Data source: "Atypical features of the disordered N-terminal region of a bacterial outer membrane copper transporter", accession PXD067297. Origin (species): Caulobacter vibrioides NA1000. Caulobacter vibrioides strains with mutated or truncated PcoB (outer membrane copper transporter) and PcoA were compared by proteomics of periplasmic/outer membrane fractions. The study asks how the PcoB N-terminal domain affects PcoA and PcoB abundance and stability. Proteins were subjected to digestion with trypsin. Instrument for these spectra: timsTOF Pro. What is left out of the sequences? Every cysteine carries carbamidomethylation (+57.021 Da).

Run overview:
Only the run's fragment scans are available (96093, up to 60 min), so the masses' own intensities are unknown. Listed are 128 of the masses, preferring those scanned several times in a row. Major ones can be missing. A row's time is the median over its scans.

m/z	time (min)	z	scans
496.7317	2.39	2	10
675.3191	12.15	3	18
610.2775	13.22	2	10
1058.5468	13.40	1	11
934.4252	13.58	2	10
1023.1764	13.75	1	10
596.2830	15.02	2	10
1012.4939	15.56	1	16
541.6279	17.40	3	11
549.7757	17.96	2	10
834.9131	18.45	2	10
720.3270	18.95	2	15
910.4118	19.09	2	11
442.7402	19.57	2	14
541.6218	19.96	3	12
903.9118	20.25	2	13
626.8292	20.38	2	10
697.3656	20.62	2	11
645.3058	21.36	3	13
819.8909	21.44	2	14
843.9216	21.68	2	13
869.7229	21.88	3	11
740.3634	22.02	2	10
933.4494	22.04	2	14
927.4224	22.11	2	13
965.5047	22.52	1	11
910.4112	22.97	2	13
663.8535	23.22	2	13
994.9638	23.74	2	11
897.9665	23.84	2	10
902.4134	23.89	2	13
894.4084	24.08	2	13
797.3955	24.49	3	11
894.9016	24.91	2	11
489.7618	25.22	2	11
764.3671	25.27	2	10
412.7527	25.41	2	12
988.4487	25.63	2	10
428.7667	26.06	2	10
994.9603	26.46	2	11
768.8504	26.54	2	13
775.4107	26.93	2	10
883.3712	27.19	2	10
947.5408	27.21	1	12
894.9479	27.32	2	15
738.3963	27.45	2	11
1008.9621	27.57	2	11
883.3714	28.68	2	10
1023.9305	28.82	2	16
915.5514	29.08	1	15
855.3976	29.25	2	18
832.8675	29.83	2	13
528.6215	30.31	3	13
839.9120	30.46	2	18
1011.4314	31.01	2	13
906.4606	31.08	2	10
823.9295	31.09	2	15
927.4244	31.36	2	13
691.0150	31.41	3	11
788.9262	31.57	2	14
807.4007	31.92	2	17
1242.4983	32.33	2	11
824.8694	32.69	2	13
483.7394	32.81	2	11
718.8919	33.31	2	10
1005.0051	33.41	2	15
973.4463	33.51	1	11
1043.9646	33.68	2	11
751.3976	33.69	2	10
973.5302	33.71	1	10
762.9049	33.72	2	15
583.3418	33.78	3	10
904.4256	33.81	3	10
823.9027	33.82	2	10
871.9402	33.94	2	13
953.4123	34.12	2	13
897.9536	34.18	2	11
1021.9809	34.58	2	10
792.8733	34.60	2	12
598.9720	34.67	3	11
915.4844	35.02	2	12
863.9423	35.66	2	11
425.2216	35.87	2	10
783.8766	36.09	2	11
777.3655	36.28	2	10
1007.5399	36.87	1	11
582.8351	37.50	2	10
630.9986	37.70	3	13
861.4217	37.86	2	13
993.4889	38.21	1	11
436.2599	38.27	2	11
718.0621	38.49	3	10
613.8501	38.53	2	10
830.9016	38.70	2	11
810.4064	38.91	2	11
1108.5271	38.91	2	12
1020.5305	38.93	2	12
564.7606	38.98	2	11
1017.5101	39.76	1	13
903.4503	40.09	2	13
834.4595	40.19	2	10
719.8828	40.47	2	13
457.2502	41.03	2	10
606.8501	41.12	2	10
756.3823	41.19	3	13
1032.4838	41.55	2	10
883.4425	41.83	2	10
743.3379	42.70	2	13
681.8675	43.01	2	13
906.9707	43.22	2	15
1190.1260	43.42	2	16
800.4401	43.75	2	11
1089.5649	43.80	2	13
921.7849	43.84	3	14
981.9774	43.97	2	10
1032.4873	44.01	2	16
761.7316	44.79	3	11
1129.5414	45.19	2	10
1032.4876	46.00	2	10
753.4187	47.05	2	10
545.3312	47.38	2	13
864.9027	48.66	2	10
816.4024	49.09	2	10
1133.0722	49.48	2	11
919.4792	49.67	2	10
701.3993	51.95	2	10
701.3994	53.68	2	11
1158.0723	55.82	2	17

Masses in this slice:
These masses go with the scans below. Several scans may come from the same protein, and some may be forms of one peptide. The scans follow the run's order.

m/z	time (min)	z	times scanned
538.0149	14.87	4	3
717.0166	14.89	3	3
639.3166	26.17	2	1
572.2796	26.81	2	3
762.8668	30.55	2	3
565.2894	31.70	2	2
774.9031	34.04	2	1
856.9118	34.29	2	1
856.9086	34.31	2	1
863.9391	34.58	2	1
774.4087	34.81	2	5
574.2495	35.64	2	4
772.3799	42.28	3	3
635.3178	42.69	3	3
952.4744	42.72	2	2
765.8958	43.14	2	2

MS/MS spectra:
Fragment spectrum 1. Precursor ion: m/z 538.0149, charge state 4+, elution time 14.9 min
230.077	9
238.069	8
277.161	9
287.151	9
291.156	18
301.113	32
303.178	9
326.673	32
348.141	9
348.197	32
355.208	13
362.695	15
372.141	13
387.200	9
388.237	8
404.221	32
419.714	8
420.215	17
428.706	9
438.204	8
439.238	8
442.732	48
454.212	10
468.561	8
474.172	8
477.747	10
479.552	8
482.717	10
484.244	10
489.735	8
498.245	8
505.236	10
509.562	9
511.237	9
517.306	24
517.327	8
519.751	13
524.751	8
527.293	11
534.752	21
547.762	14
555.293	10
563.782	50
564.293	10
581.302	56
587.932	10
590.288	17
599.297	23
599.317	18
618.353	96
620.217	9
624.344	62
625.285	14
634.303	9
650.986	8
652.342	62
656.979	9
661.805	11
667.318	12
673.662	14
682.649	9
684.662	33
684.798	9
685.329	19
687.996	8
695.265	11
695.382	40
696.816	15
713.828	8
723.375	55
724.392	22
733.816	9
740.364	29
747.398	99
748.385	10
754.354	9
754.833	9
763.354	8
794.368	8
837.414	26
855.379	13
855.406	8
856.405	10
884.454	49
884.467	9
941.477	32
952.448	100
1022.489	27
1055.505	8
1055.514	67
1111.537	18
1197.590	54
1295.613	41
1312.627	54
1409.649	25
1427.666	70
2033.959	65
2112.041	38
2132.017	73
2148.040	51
Assigned peaks:
y3 +GAR	303.18
y4 +T	404.22
y5 +L	517.31
y6 +T	618.35
y7 +E	747.40
y8 +H	884.45
y8^2+	442.73
y9 +G	941.48
y10 +N	1055.51
y11^2+ +A	563.78
y12 +A	1197.59
y12^2+	599.30
y13 +D	1312.63
y14^2+ +N	713.83
y19^3+	650.99
y20^3+ +T	684.66
b3 +PTR	355.21
b5 +PE	581.30
b5^2+	291.16
b6 +A	652.34
b6^2+	326.67
b7 +A	723.38
b8 +N	837.41
b9 +D	952.45
b11^2+ +AA	547.76
b15^3+	511.24
y4-NH3	387.20
y10-NH3^2+	519.75
y12-H2O^2+	590.29
y14-NH3	1409.65
y20-H2O	2033.96
a6	624.34
a7	695.38
int(ND)	230.08
int(AND)	301.11
Ranking:
* PTRPEAANDAANGHETLTGAR - very strong

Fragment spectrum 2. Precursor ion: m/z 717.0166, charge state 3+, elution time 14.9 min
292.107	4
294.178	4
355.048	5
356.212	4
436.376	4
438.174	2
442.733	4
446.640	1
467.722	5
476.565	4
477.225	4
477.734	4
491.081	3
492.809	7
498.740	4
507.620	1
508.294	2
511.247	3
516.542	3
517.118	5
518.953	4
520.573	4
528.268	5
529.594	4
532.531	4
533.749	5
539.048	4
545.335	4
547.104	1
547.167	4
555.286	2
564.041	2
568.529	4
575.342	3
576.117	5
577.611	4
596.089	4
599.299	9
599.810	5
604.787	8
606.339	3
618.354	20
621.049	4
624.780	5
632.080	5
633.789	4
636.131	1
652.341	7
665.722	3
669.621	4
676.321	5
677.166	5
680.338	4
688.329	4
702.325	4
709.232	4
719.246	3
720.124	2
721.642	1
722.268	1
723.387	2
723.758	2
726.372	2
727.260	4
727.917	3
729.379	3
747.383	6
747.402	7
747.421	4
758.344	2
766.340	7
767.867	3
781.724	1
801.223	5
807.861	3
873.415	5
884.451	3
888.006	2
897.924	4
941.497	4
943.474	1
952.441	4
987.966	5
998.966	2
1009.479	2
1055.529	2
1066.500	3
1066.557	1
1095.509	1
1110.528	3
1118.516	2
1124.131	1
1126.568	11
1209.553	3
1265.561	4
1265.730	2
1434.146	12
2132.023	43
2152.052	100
Same neutral mass as scan 1, at another charge and at about the same time. Shared peaks include scan 1's b9, y6, y7, y8, y8^2+, y9, y10 and y12^2+.
Assigned peaks:
y6	618.35
y7 +E	747.40
y8 +H	884.45
y8^2+	442.73
y9 +G	941.50
y10 +N	1055.53
y10^2+	528.27
y11 +A	1126.57
y12^2+ +A	599.30
y18^2+	897.92
b6	652.34
b7 +A	723.39
b9 +ND	952.44
b12^2+ +AAN	604.79
b15^2+ +GHE	766.34
b17^2+ +TL	873.42
b20^2+ +TGA	987.97
y7-H2O	729.38
b9-H2O^2+	467.72
b13-NH3^2+	624.78
b16-H2O^2+	807.86
int(NGHE)	438.17
Ranking:
* PTRPEAANDAANGHETLTGAR - very strong

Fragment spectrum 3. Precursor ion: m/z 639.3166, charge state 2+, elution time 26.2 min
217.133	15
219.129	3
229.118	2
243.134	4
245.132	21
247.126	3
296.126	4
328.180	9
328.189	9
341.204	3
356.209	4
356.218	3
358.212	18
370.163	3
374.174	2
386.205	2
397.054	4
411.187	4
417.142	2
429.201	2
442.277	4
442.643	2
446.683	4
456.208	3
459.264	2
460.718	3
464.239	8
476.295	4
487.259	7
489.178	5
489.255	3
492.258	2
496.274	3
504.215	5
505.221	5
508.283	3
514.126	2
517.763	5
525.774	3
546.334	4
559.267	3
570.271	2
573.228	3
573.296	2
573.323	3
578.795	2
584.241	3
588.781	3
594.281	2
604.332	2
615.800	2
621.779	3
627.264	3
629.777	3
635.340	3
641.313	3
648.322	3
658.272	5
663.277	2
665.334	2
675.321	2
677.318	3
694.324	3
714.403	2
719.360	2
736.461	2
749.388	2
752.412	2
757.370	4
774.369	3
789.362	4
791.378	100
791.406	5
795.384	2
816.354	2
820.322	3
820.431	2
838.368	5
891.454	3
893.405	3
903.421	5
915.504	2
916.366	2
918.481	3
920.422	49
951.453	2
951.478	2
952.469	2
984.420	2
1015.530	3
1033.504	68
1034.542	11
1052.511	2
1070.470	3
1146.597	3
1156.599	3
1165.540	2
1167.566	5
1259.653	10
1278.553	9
Assigned peaks:
y4	464.24
y6 +TE	694.32
y7 +P	791.38
y8 +E	920.42
y8^2+	460.72
y9 +I	1033.50
y10 +L	1146.60
b2 +ML	245.13
b3 +I	358.21
b4 +E	487.26
a2	217.13
a4	459.26
int(IE)	243.13
int(LIE)	356.22
int(PTET)	429.20
Ranking:
* MLIEPTETESK - very strong

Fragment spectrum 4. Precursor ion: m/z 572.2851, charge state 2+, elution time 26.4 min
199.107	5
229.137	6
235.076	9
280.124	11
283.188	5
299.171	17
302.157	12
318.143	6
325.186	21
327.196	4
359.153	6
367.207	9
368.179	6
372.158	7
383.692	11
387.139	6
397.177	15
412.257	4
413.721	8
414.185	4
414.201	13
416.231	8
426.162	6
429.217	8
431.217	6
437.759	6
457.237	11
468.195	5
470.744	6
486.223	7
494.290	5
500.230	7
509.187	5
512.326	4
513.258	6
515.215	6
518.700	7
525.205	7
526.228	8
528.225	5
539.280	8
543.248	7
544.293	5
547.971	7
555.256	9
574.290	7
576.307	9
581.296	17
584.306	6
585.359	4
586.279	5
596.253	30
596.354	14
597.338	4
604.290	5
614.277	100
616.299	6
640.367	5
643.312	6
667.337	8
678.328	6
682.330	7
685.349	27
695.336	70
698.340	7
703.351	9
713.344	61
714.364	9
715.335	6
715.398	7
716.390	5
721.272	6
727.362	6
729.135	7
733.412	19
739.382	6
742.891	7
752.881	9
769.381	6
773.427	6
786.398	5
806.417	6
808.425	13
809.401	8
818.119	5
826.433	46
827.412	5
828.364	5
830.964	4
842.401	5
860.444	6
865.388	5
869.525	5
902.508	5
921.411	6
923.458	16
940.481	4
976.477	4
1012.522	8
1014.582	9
Assigned peaks:
y3 +NAN	318.14
y4 +L	431.22
b3 +QVA	299.17
b5 +ED	543.25
b6 +A	614.28
b7 +V	713.34
b8 +L	826.43
b9 +N	940.48
y4-NH3	414.20
y5-NH3	513.26
y6-NH3	584.31
y7-H2O	698.34
y8-NH3	828.36
b7-H2O	695.34
b8-H2O	808.43
b8-NH3	809.40
b9-NH3	923.46
a7	685.35
Ranking:
* QVAEDAVLNAN - very strong

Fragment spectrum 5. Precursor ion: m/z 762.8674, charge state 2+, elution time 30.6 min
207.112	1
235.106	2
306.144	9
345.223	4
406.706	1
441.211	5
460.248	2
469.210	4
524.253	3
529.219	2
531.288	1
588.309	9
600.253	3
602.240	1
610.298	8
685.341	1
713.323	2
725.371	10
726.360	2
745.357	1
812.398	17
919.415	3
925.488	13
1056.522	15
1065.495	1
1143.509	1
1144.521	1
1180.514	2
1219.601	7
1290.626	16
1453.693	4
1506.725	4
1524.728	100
Assigned peaks:
y3 +GLR	345.22
y4 +D	460.25
y5 +A	531.29
y6 +G	588.31
y7 +H	725.37
y8 +S	812.40
y8^2+	406.71
y9 +L	925.49
y10 +M	1056.52
y11 +Y	1219.60
y11^2+	610.30
y12 +A	1290.63
y13 +Y	1453.69
b2 +AY	235.11
b3 +A	306.14
b4 +Y	469.21
b5 +M	600.25
b6 +L	713.32
b10	1065.50
b11 +D	1180.51
b8-H2O	919.42
a2	207.11
a4	441.21
a6	685.34
precursor	1524.73
Ranking:
* AYAYMLSHGADGLR - very strong

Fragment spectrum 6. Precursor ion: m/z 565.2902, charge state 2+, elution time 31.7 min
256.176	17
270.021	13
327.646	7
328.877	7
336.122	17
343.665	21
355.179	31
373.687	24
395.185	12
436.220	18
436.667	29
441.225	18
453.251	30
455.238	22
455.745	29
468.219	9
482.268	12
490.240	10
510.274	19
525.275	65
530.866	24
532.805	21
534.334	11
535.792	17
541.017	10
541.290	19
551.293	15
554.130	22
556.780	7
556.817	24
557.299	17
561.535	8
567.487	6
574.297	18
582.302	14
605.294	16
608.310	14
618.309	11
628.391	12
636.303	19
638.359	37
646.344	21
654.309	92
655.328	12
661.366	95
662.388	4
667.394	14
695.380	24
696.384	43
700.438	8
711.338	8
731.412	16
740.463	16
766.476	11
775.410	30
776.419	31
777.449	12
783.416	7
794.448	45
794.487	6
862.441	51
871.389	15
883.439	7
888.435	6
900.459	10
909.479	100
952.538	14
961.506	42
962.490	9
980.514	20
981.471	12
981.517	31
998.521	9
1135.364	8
Assigned peaks:
y3 +DAM	336.12
y6 +LGV	605.29
b2 +VR	256.18
b5 +PGD	525.28
b6 +L	638.36
b7 +G	695.38
b8 +V	794.45
b9 +D	909.48
b9^2+	455.24
b10 +A	980.51
Ranking:
* VRPGDLGVDAM - very strong

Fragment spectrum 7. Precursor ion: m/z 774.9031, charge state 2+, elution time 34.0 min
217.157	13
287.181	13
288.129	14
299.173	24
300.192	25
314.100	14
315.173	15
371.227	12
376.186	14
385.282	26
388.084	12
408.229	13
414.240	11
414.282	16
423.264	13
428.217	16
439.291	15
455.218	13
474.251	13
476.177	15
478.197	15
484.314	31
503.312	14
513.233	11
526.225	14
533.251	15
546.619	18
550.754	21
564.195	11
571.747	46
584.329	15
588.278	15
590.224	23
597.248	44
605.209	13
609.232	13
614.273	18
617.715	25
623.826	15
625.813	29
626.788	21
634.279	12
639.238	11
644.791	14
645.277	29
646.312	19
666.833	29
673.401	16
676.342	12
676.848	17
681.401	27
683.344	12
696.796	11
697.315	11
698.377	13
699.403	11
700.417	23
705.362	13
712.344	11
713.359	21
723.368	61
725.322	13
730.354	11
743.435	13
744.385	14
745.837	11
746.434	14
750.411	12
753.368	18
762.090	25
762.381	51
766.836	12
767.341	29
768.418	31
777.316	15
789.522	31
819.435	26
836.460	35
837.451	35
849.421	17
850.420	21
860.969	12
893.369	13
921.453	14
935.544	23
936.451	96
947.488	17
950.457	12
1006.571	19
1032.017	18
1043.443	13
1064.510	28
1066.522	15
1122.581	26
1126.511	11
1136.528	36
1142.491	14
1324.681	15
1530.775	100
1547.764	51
Assigned peaks:
y3 +YIK	423.26
y6 +NAN[+0.9840]	723.37
y7 +L	836.46
y8 +V	935.54
y9 +A	1006.57
y11^2+ +ED	625.81
b3 +QVA	299.17
b4 +E	428.22
b6 +DA	614.27
b7 +V	713.36
y7-NH3	819.44
b5-NH3	526.23
b6-NH3	597.25
Ranking:
* QVAEDAVLNAN[+0.9840]YIK - weak
* QVAEDAVLN[+0.9840]ANYIK - very weak
* VVTLAQSSPTLEM[+15.9949]R selected as M+1 - very weak

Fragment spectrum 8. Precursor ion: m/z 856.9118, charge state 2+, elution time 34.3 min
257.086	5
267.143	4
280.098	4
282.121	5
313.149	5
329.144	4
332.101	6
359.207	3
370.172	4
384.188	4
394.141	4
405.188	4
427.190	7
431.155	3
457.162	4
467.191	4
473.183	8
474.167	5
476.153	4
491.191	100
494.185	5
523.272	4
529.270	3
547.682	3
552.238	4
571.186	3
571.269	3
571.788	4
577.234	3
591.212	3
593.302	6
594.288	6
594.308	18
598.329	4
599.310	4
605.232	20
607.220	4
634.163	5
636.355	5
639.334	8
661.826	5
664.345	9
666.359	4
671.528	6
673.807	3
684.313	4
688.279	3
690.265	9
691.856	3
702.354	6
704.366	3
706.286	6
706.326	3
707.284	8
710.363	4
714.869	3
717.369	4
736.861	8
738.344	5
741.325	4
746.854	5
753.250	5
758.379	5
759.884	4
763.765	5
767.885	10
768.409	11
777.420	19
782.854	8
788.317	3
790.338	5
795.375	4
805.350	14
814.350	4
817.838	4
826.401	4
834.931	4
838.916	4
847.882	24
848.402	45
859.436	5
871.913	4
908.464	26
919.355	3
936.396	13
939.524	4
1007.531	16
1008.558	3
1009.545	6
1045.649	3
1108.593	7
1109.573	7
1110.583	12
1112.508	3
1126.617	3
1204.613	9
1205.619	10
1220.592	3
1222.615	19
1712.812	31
Assigned peaks:
y2 +TC	280.10
y3 +N	394.14
y4 +P	491.19
y5 +N	605.23
y6 +T	706.29
y7 +V	805.35
y8 +M	936.40
b6	593.30
b7 +A	664.35
b8 +I	777.42
b9 +M	908.46
b10 +V	1007.53
b11 +T	1108.59
b12 +N	1222.62
b14^2+ +PN	717.37
b15^2+ +T	767.89
y4-H2O	473.18
y4-NH3	474.17
y6-H2O	688.28
y7-NH3	788.32
y8-NH3	919.36
b4-H2O	405.19
b12-H2O	1204.61
b12-NH3	1205.62
precursor-NH3^2+	848.40
precursor	1712.81
int(TNP)	313.15
int(TNPN)	427.19
Ranking:
* LGDHVAAIMVTNPNTC - very strong

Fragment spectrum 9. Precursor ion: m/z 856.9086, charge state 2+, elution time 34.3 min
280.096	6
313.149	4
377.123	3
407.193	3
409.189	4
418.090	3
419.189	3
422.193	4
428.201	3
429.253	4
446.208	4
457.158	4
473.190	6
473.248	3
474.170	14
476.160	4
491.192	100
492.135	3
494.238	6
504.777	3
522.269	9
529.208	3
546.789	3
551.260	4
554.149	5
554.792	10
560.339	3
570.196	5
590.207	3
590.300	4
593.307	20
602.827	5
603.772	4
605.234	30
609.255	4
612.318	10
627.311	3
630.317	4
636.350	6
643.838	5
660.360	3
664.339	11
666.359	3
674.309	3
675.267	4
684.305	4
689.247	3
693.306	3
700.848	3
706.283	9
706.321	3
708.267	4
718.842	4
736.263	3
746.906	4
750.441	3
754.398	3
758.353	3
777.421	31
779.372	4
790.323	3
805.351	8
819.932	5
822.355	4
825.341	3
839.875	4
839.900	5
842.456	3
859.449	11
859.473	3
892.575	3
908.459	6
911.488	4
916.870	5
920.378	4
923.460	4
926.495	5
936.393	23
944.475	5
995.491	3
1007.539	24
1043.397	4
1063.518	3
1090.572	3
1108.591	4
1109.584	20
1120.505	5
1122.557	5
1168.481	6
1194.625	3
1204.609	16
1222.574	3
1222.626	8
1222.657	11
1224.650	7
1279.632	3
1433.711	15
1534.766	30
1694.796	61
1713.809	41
Same precursor as scan 8 and at about the same time. Shared peaks include scan 8's b11, b12, y2, y4, y5, y6, y7 and y8.
Assigned peaks:
y2 +TC	280.10
y4 +PN	491.19
y5 +N	605.23
y6 +T	706.28
y7 +V	805.35
y8 +M	936.39
y10 +AI	1120.51
b5	522.27
b6 +A	593.31
b7 +A	664.34
b8 +I	777.42
b9 +M	908.46
b10 +V	1007.54
b11 +T	1108.59
b11^2+	554.79
b12 +N	1222.63
b14 +PN	1433.71
b15 +T	1534.77
y4-H2O	473.19
y4-NH3	474.17
y6-NH3	689.25
b11-H2O	1090.57
b12-H2O	1204.61
a7	636.35
a12	1194.63
int(TNP)	313.15
int(MVTN)	446.21
Ranking:
* LGDHVAAIMVTNPNTC - very strong

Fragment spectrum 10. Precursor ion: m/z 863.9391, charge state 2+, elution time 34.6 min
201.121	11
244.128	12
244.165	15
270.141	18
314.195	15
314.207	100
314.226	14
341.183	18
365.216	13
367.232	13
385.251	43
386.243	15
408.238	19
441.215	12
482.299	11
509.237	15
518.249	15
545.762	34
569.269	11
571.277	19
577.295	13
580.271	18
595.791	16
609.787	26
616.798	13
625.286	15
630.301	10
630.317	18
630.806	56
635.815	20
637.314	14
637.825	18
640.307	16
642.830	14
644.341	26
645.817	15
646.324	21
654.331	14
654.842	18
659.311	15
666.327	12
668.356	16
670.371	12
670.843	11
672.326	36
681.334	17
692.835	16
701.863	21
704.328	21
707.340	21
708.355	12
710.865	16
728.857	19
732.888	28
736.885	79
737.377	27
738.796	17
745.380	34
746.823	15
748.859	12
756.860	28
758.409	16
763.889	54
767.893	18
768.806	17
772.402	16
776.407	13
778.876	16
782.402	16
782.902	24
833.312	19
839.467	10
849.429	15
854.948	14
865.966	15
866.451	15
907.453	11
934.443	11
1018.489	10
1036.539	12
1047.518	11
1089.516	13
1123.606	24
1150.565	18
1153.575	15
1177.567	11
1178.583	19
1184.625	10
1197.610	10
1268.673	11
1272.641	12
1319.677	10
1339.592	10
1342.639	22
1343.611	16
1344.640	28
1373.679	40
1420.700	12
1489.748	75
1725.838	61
Assigned peaks:
y6	577.30
y14	1342.64
y15^2+ +A	707.34
y16^2+ +L	763.89
b2 +TV	201.12
b3 +L	314.21
b4 +A	385.25
b5 +P	482.30
b7 +TS	670.37
b11	1036.54
b12 +N	1150.57
b4-H2O	367.23
b15-NH3^2+	701.86
b16-H2O^2+	736.89
b16-NH3^2+	737.38
b17-H2O^2+	772.40
precursor-H2O^2+	854.95
int(ATA)	244.13
int(PATA)	341.18
Ranking:
* TVLAPTSAHGTNPATAAF - weak

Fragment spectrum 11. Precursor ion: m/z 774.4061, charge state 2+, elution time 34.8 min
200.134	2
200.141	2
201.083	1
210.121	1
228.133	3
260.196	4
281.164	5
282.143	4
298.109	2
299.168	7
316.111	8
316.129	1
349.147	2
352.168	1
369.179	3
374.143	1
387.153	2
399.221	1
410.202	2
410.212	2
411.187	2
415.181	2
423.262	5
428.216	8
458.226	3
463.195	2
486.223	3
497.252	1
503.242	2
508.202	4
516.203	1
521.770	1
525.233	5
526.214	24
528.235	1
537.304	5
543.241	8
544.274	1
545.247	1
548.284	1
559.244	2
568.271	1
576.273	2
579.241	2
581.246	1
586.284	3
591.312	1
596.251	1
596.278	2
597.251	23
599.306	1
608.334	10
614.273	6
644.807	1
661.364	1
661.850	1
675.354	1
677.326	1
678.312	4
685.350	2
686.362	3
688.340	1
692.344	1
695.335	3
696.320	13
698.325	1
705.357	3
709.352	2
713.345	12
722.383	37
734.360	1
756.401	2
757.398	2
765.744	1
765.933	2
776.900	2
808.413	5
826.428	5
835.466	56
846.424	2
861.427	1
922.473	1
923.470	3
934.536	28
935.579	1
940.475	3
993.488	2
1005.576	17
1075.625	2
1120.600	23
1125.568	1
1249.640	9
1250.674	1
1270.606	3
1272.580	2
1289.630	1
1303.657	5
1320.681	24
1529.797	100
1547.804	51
Compared with scan 4, this peptide measures about 404.24 Da heavier. The peaks in common include scan 4's b3, b5, b6, b7, b8 and b9. Moved by the same mass: scan 4's y3 to 722.38 (y6 here), y4 to 835.47 (y7 here).
Assigned peaks:
y2 +IK	260.20
y3 +Y	423.26
y4 +N	537.30
y5 +A	608.33
y6 +N	722.38
y7 +L	835.47
y8 +V	934.54
y9 +A	1005.58
y10 +D	1120.60
y11 +E	1249.64
y12 +A	1320.68
b2 +QV	228.13
b3 +A	299.17
b4 +E	428.22
b5 +D	543.24
b6 +A	614.27
b7 +V	713.35
b8 +L	826.43
b9 +N	940.48
b11 +AN	1125.57
y5-NH3	591.31
y6-NH3	705.36
y12-NH3	1303.66
b2-H2O	210.12
b3-H2O	281.16
b3-NH3	282.14
b4-H2O	410.20
b4-NH3	411.19
b5-H2O	525.23
b5-NH3	526.21
b6-NH3	597.25
b7-H2O	695.34
b7-NH3	696.32
b8-H2O	808.41
b9-H2O	922.47
b10-H2O	993.49
b12-H2O	1270.61
a2	200.14
a6	586.28
a7	685.35
precursor	1547.80
int(AEDA)	387.15
int(DAVL)	399.22
int(VAED)	415.18
int(NANY)	463.20
Ranking:
* QVAEDAVLNANYIK - very strong

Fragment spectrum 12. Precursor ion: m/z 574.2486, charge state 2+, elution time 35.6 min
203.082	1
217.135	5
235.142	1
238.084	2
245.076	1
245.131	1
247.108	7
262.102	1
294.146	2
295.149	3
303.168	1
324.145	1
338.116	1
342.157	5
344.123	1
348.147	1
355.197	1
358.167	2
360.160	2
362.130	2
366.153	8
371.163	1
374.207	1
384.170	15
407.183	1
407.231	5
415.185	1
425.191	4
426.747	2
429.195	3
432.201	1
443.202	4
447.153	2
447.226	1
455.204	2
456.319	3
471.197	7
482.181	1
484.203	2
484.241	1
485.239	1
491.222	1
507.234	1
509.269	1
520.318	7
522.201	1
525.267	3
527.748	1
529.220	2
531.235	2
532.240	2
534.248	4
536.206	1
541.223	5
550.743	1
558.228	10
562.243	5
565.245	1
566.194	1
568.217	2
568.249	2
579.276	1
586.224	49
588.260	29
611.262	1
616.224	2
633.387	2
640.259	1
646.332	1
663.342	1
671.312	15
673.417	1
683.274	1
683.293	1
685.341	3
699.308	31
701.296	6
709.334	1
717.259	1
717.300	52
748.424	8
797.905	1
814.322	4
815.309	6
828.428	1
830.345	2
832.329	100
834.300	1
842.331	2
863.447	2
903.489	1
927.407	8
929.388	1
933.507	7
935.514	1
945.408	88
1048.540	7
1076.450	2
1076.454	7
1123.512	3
Assigned peaks:
y2 +PM	247.11
y3 +H	384.17
y4 +F	531.24
y5 +G	588.26
y6 +E	717.30
y7 +D	832.33
y8 +I	945.41
y9 +M	1076.45
b2 +AM	203.08
y7-H2O	814.32
y8-H2O	927.41
precursor-H2O^2+	565.25
int(MI-CO)	217.14
int(DE)	245.08
int(MI)	245.13
int(GFH)	342.16
int(MID)	360.16
int(EGFH)	471.20
Ranking:
* AMIDEGFHPM - very strong

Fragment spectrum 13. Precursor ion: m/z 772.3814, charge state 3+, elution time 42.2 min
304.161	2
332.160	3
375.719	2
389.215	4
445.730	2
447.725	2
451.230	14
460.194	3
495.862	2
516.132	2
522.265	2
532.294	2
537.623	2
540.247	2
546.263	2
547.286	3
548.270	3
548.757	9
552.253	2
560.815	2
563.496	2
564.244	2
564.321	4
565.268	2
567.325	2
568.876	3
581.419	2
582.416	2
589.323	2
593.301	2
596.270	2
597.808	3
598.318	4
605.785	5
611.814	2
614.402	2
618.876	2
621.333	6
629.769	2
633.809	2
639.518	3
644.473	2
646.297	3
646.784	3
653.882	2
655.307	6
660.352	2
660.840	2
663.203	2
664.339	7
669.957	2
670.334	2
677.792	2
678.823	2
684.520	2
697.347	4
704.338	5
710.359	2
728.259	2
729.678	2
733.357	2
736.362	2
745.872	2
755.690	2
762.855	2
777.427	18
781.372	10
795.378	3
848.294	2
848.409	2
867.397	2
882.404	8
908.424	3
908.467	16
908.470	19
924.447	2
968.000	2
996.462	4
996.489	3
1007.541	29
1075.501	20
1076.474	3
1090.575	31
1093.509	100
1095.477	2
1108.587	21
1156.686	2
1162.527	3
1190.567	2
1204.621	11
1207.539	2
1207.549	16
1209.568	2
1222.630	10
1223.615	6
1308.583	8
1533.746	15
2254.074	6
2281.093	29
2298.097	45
Compared with scan 8, this peptide measures about 602.31 Da heavier. Shared peaks include scan 8's b6, b7, b8, b9, b10, b11 and b12. Moved by the same mass: scan 8's y2 to 882.40 (y7 here), y3 to 996.46 (y8 here), y4 to 1093.51 (y9 here), y5 to 1207.55 (y10 here), y6 to 1308.58 (y11 here).
Assigned peaks:
y2 +ER	304.16
y3 +F	451.23
y4 +L	564.32
y5 +G	621.33
y6 +C	781.37
y7 +T	882.40
y8 +N	996.46
y9 +P	1093.51
y10 +N	1207.55
y11 +T	1308.58
y12^2+ +V	704.34
b5	522.27
b6 +A	593.30
b7 +A	664.34
b8 +I	777.43
b8^2+	389.22
b9 +M	908.47
b10 +V	1007.54
b11 +T	1108.59
b12 +N	1222.63
b12^2+	611.81
b13^2+ +P	660.35
y4-NH3	547.29
y9-H2O	1075.50
y9-NH3	1076.47
y11-NH3^2+	646.30
b9-H2O^2+	445.73
b11-H2O	1090.58
b12-H2O	1204.62
b17-H2O^2+	867.40
b18-NH3^2+	924.45
Ranking:
* LGDHVAAIMVTNPNTCGLFER - very strong

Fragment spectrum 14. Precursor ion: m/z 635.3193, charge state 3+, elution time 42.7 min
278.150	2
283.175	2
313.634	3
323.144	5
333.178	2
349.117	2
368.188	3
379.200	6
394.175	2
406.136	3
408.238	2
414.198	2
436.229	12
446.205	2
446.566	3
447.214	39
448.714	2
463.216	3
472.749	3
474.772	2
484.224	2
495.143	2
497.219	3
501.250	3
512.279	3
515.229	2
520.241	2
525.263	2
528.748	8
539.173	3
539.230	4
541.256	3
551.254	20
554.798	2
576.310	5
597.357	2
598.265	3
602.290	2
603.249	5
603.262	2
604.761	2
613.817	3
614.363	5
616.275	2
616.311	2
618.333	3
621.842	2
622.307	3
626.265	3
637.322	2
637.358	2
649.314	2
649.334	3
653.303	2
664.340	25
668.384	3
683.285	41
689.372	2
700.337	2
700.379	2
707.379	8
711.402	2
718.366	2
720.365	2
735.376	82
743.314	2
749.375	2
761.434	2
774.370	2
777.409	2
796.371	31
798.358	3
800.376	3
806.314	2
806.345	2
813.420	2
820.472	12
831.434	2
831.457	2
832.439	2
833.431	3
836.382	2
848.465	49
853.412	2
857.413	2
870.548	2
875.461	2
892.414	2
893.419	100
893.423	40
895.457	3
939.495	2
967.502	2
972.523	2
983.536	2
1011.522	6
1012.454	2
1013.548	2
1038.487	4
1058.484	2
Assigned peaks:
y2 +MK	278.15
y3 +T	379.20
y4 +C	539.23
y5 +S	626.27
y5^2+	313.63
y6 +G	683.29
y7 +L	796.37
y8 +P	893.42
y8^2+	447.21
y9^2+ +Y	528.75
y16^2+	895.46
b3 +NHA	323.14
b4 +I	436.23
b5 +D	551.25
b6 +L	664.34
b7 +A	735.38
b7^2+	368.19
b8 +L	848.47
b9 +Y	1011.52
b10^2+ +P	554.80
y9-H2O	1038.49
y9-NH3^2+	520.24
b8-NH3	831.43
a7	707.38
a9	983.54
int(SCT)	349.12
int(GSCT)	406.14
int(PLGSC)	515.23
int(PLGSCT)	616.28
b8-NH3 isotope	832.44
Ranking:
* NHAIDLALYPLGSCTMK - very strong

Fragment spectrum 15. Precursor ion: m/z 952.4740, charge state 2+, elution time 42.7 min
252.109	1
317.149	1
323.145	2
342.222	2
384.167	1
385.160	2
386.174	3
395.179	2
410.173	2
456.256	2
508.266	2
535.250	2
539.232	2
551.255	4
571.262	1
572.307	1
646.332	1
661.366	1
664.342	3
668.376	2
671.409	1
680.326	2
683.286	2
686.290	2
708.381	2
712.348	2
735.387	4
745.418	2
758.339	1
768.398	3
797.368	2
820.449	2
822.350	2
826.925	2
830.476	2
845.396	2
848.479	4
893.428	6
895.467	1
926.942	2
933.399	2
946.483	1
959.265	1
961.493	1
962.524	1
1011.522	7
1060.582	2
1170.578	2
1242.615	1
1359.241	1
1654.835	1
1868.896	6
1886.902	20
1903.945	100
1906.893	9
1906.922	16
Same neutral mass as scan 14, at another charge and at about the same time. Recurring here: scan 14's b6, b7, b8, b9, y4, y6, y8 and y16^2+.
Assigned peaks:
y4	539.23
y6 +GS	683.29
y8 +PL	893.43
y15^2+	826.93
y16^2+ +H	895.47
b2 +NH	252.11
b3 +A	323.15
b5 +ID	551.26
b6 +L	664.34
b7 +A	735.39
b8 +L	848.48
b9 +Y	1011.52
b6-H2O	646.33
precursor	1903.95
Ranking:
* NHAIDLALYPLGSCTMK - very strong

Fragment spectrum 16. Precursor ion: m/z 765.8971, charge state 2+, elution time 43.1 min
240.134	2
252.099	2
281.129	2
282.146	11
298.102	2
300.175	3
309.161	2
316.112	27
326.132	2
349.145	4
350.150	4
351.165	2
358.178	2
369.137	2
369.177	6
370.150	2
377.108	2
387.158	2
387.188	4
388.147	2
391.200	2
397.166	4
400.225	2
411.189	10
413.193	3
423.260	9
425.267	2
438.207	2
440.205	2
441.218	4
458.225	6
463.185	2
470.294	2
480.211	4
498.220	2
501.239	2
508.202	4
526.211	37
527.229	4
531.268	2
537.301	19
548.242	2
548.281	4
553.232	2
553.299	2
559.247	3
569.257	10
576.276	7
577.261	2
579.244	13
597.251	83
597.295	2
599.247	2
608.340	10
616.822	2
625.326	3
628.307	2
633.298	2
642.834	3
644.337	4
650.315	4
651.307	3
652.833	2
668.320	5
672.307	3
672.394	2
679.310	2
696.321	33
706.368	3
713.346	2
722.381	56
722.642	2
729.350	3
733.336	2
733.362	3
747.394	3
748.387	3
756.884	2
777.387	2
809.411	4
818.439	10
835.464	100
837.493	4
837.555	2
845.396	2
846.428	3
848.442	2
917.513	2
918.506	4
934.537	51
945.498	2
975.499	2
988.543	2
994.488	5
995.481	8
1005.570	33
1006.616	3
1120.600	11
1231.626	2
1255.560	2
Against scan 11, the neutral mass is about 17.02 Da lighter. Recurring here: scan 11's y3, y4, y5, y6, y7, y8, y9 and y10. Shifted by that mass: that scan's b3 to 282.15, b4 to 411.19, b5 to 526.21, b6 to 597.25, b7 to 696.32.
Assigned peaks:
y3 +YIK	423.26
y4 +N	537.30
y5 +A	608.34
y6 +N	722.38
y7 +L	835.46
y8 +V	934.54
y9 +A	1005.57
y10 +D	1120.60
y11^2+ +E	625.33
b3 +[-17.0265]-QVA	282.15
b4 +E	411.19
b5 +D	526.21
b6 +A	597.25
b7 +V	696.32
b8 +L	809.41
b10 +NA	994.49
y7-NH3	818.44
y8-NH3	917.51
y9-NH3	988.54
y11-H2O	1231.63
y11-NH3^2+	616.82
b5-H2O	508.20
b6-H2O	579.24
a5	498.22
a6	569.26
precursor-H2O^2+	756.88
int(AED-H2O)	298.10
int(AED)	316.11
int(NYI)	391.20
Ranking:
* [-17.0265]-QVAEDAVLNANYIK - very strong

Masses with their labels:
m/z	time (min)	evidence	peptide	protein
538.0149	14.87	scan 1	PTRPEAANDAANGHETLTGAR	gcvPB
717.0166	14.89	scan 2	PTRPEAANDAANGHETLTGAR	gcvPB
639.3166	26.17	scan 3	MLIEPTETESK	gcvPB
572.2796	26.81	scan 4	QVAEDAVLNAN	gcvPB
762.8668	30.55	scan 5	AYAYMLSHGADGLR	gcvPB
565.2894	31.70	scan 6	VRPGDLGVDAM	gcvPB
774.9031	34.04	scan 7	QVAEDAVLNAN[+0.9840]YIK (only a guess)	gcvPB, if the peptide is right
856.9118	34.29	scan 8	LGDHVAAIMVTNPNTC	gcvPB
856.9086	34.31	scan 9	LGDHVAAIMVTNPNTC	gcvPB
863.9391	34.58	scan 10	TVLAPTSAHGTNPATAAF (uncertain)	gcvPB, if the peptide is right
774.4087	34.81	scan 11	QVAEDAVLNANYIK	gcvPB
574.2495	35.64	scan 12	AMIDEGFHPM	gcvPB
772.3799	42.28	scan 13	LGDHVAAIMVTNPNTCGLFER	gcvPB
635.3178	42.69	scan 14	NHAIDLALYPLGSCTMK	gcvPB
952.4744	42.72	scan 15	NHAIDLALYPLGSCTMK	gcvPB
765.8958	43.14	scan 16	[-17.0265]-QVAEDAVLNANYIK	gcvPB

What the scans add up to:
- Scans 1, 2, 3, 4, 5, 6, 8, 9, 11, 12, 13, 14, 15 and 16: 10 peptides of Probable glycine dehydrogenase (decarboxylating) subunit 2 (gcvPB, Q9A354). These scans cover residues 7-27, 90-106, 230-250, 280-290, 365-392, 432-441 and 453-463 of its 524 residues. Scans 7 and 10 may belong here too.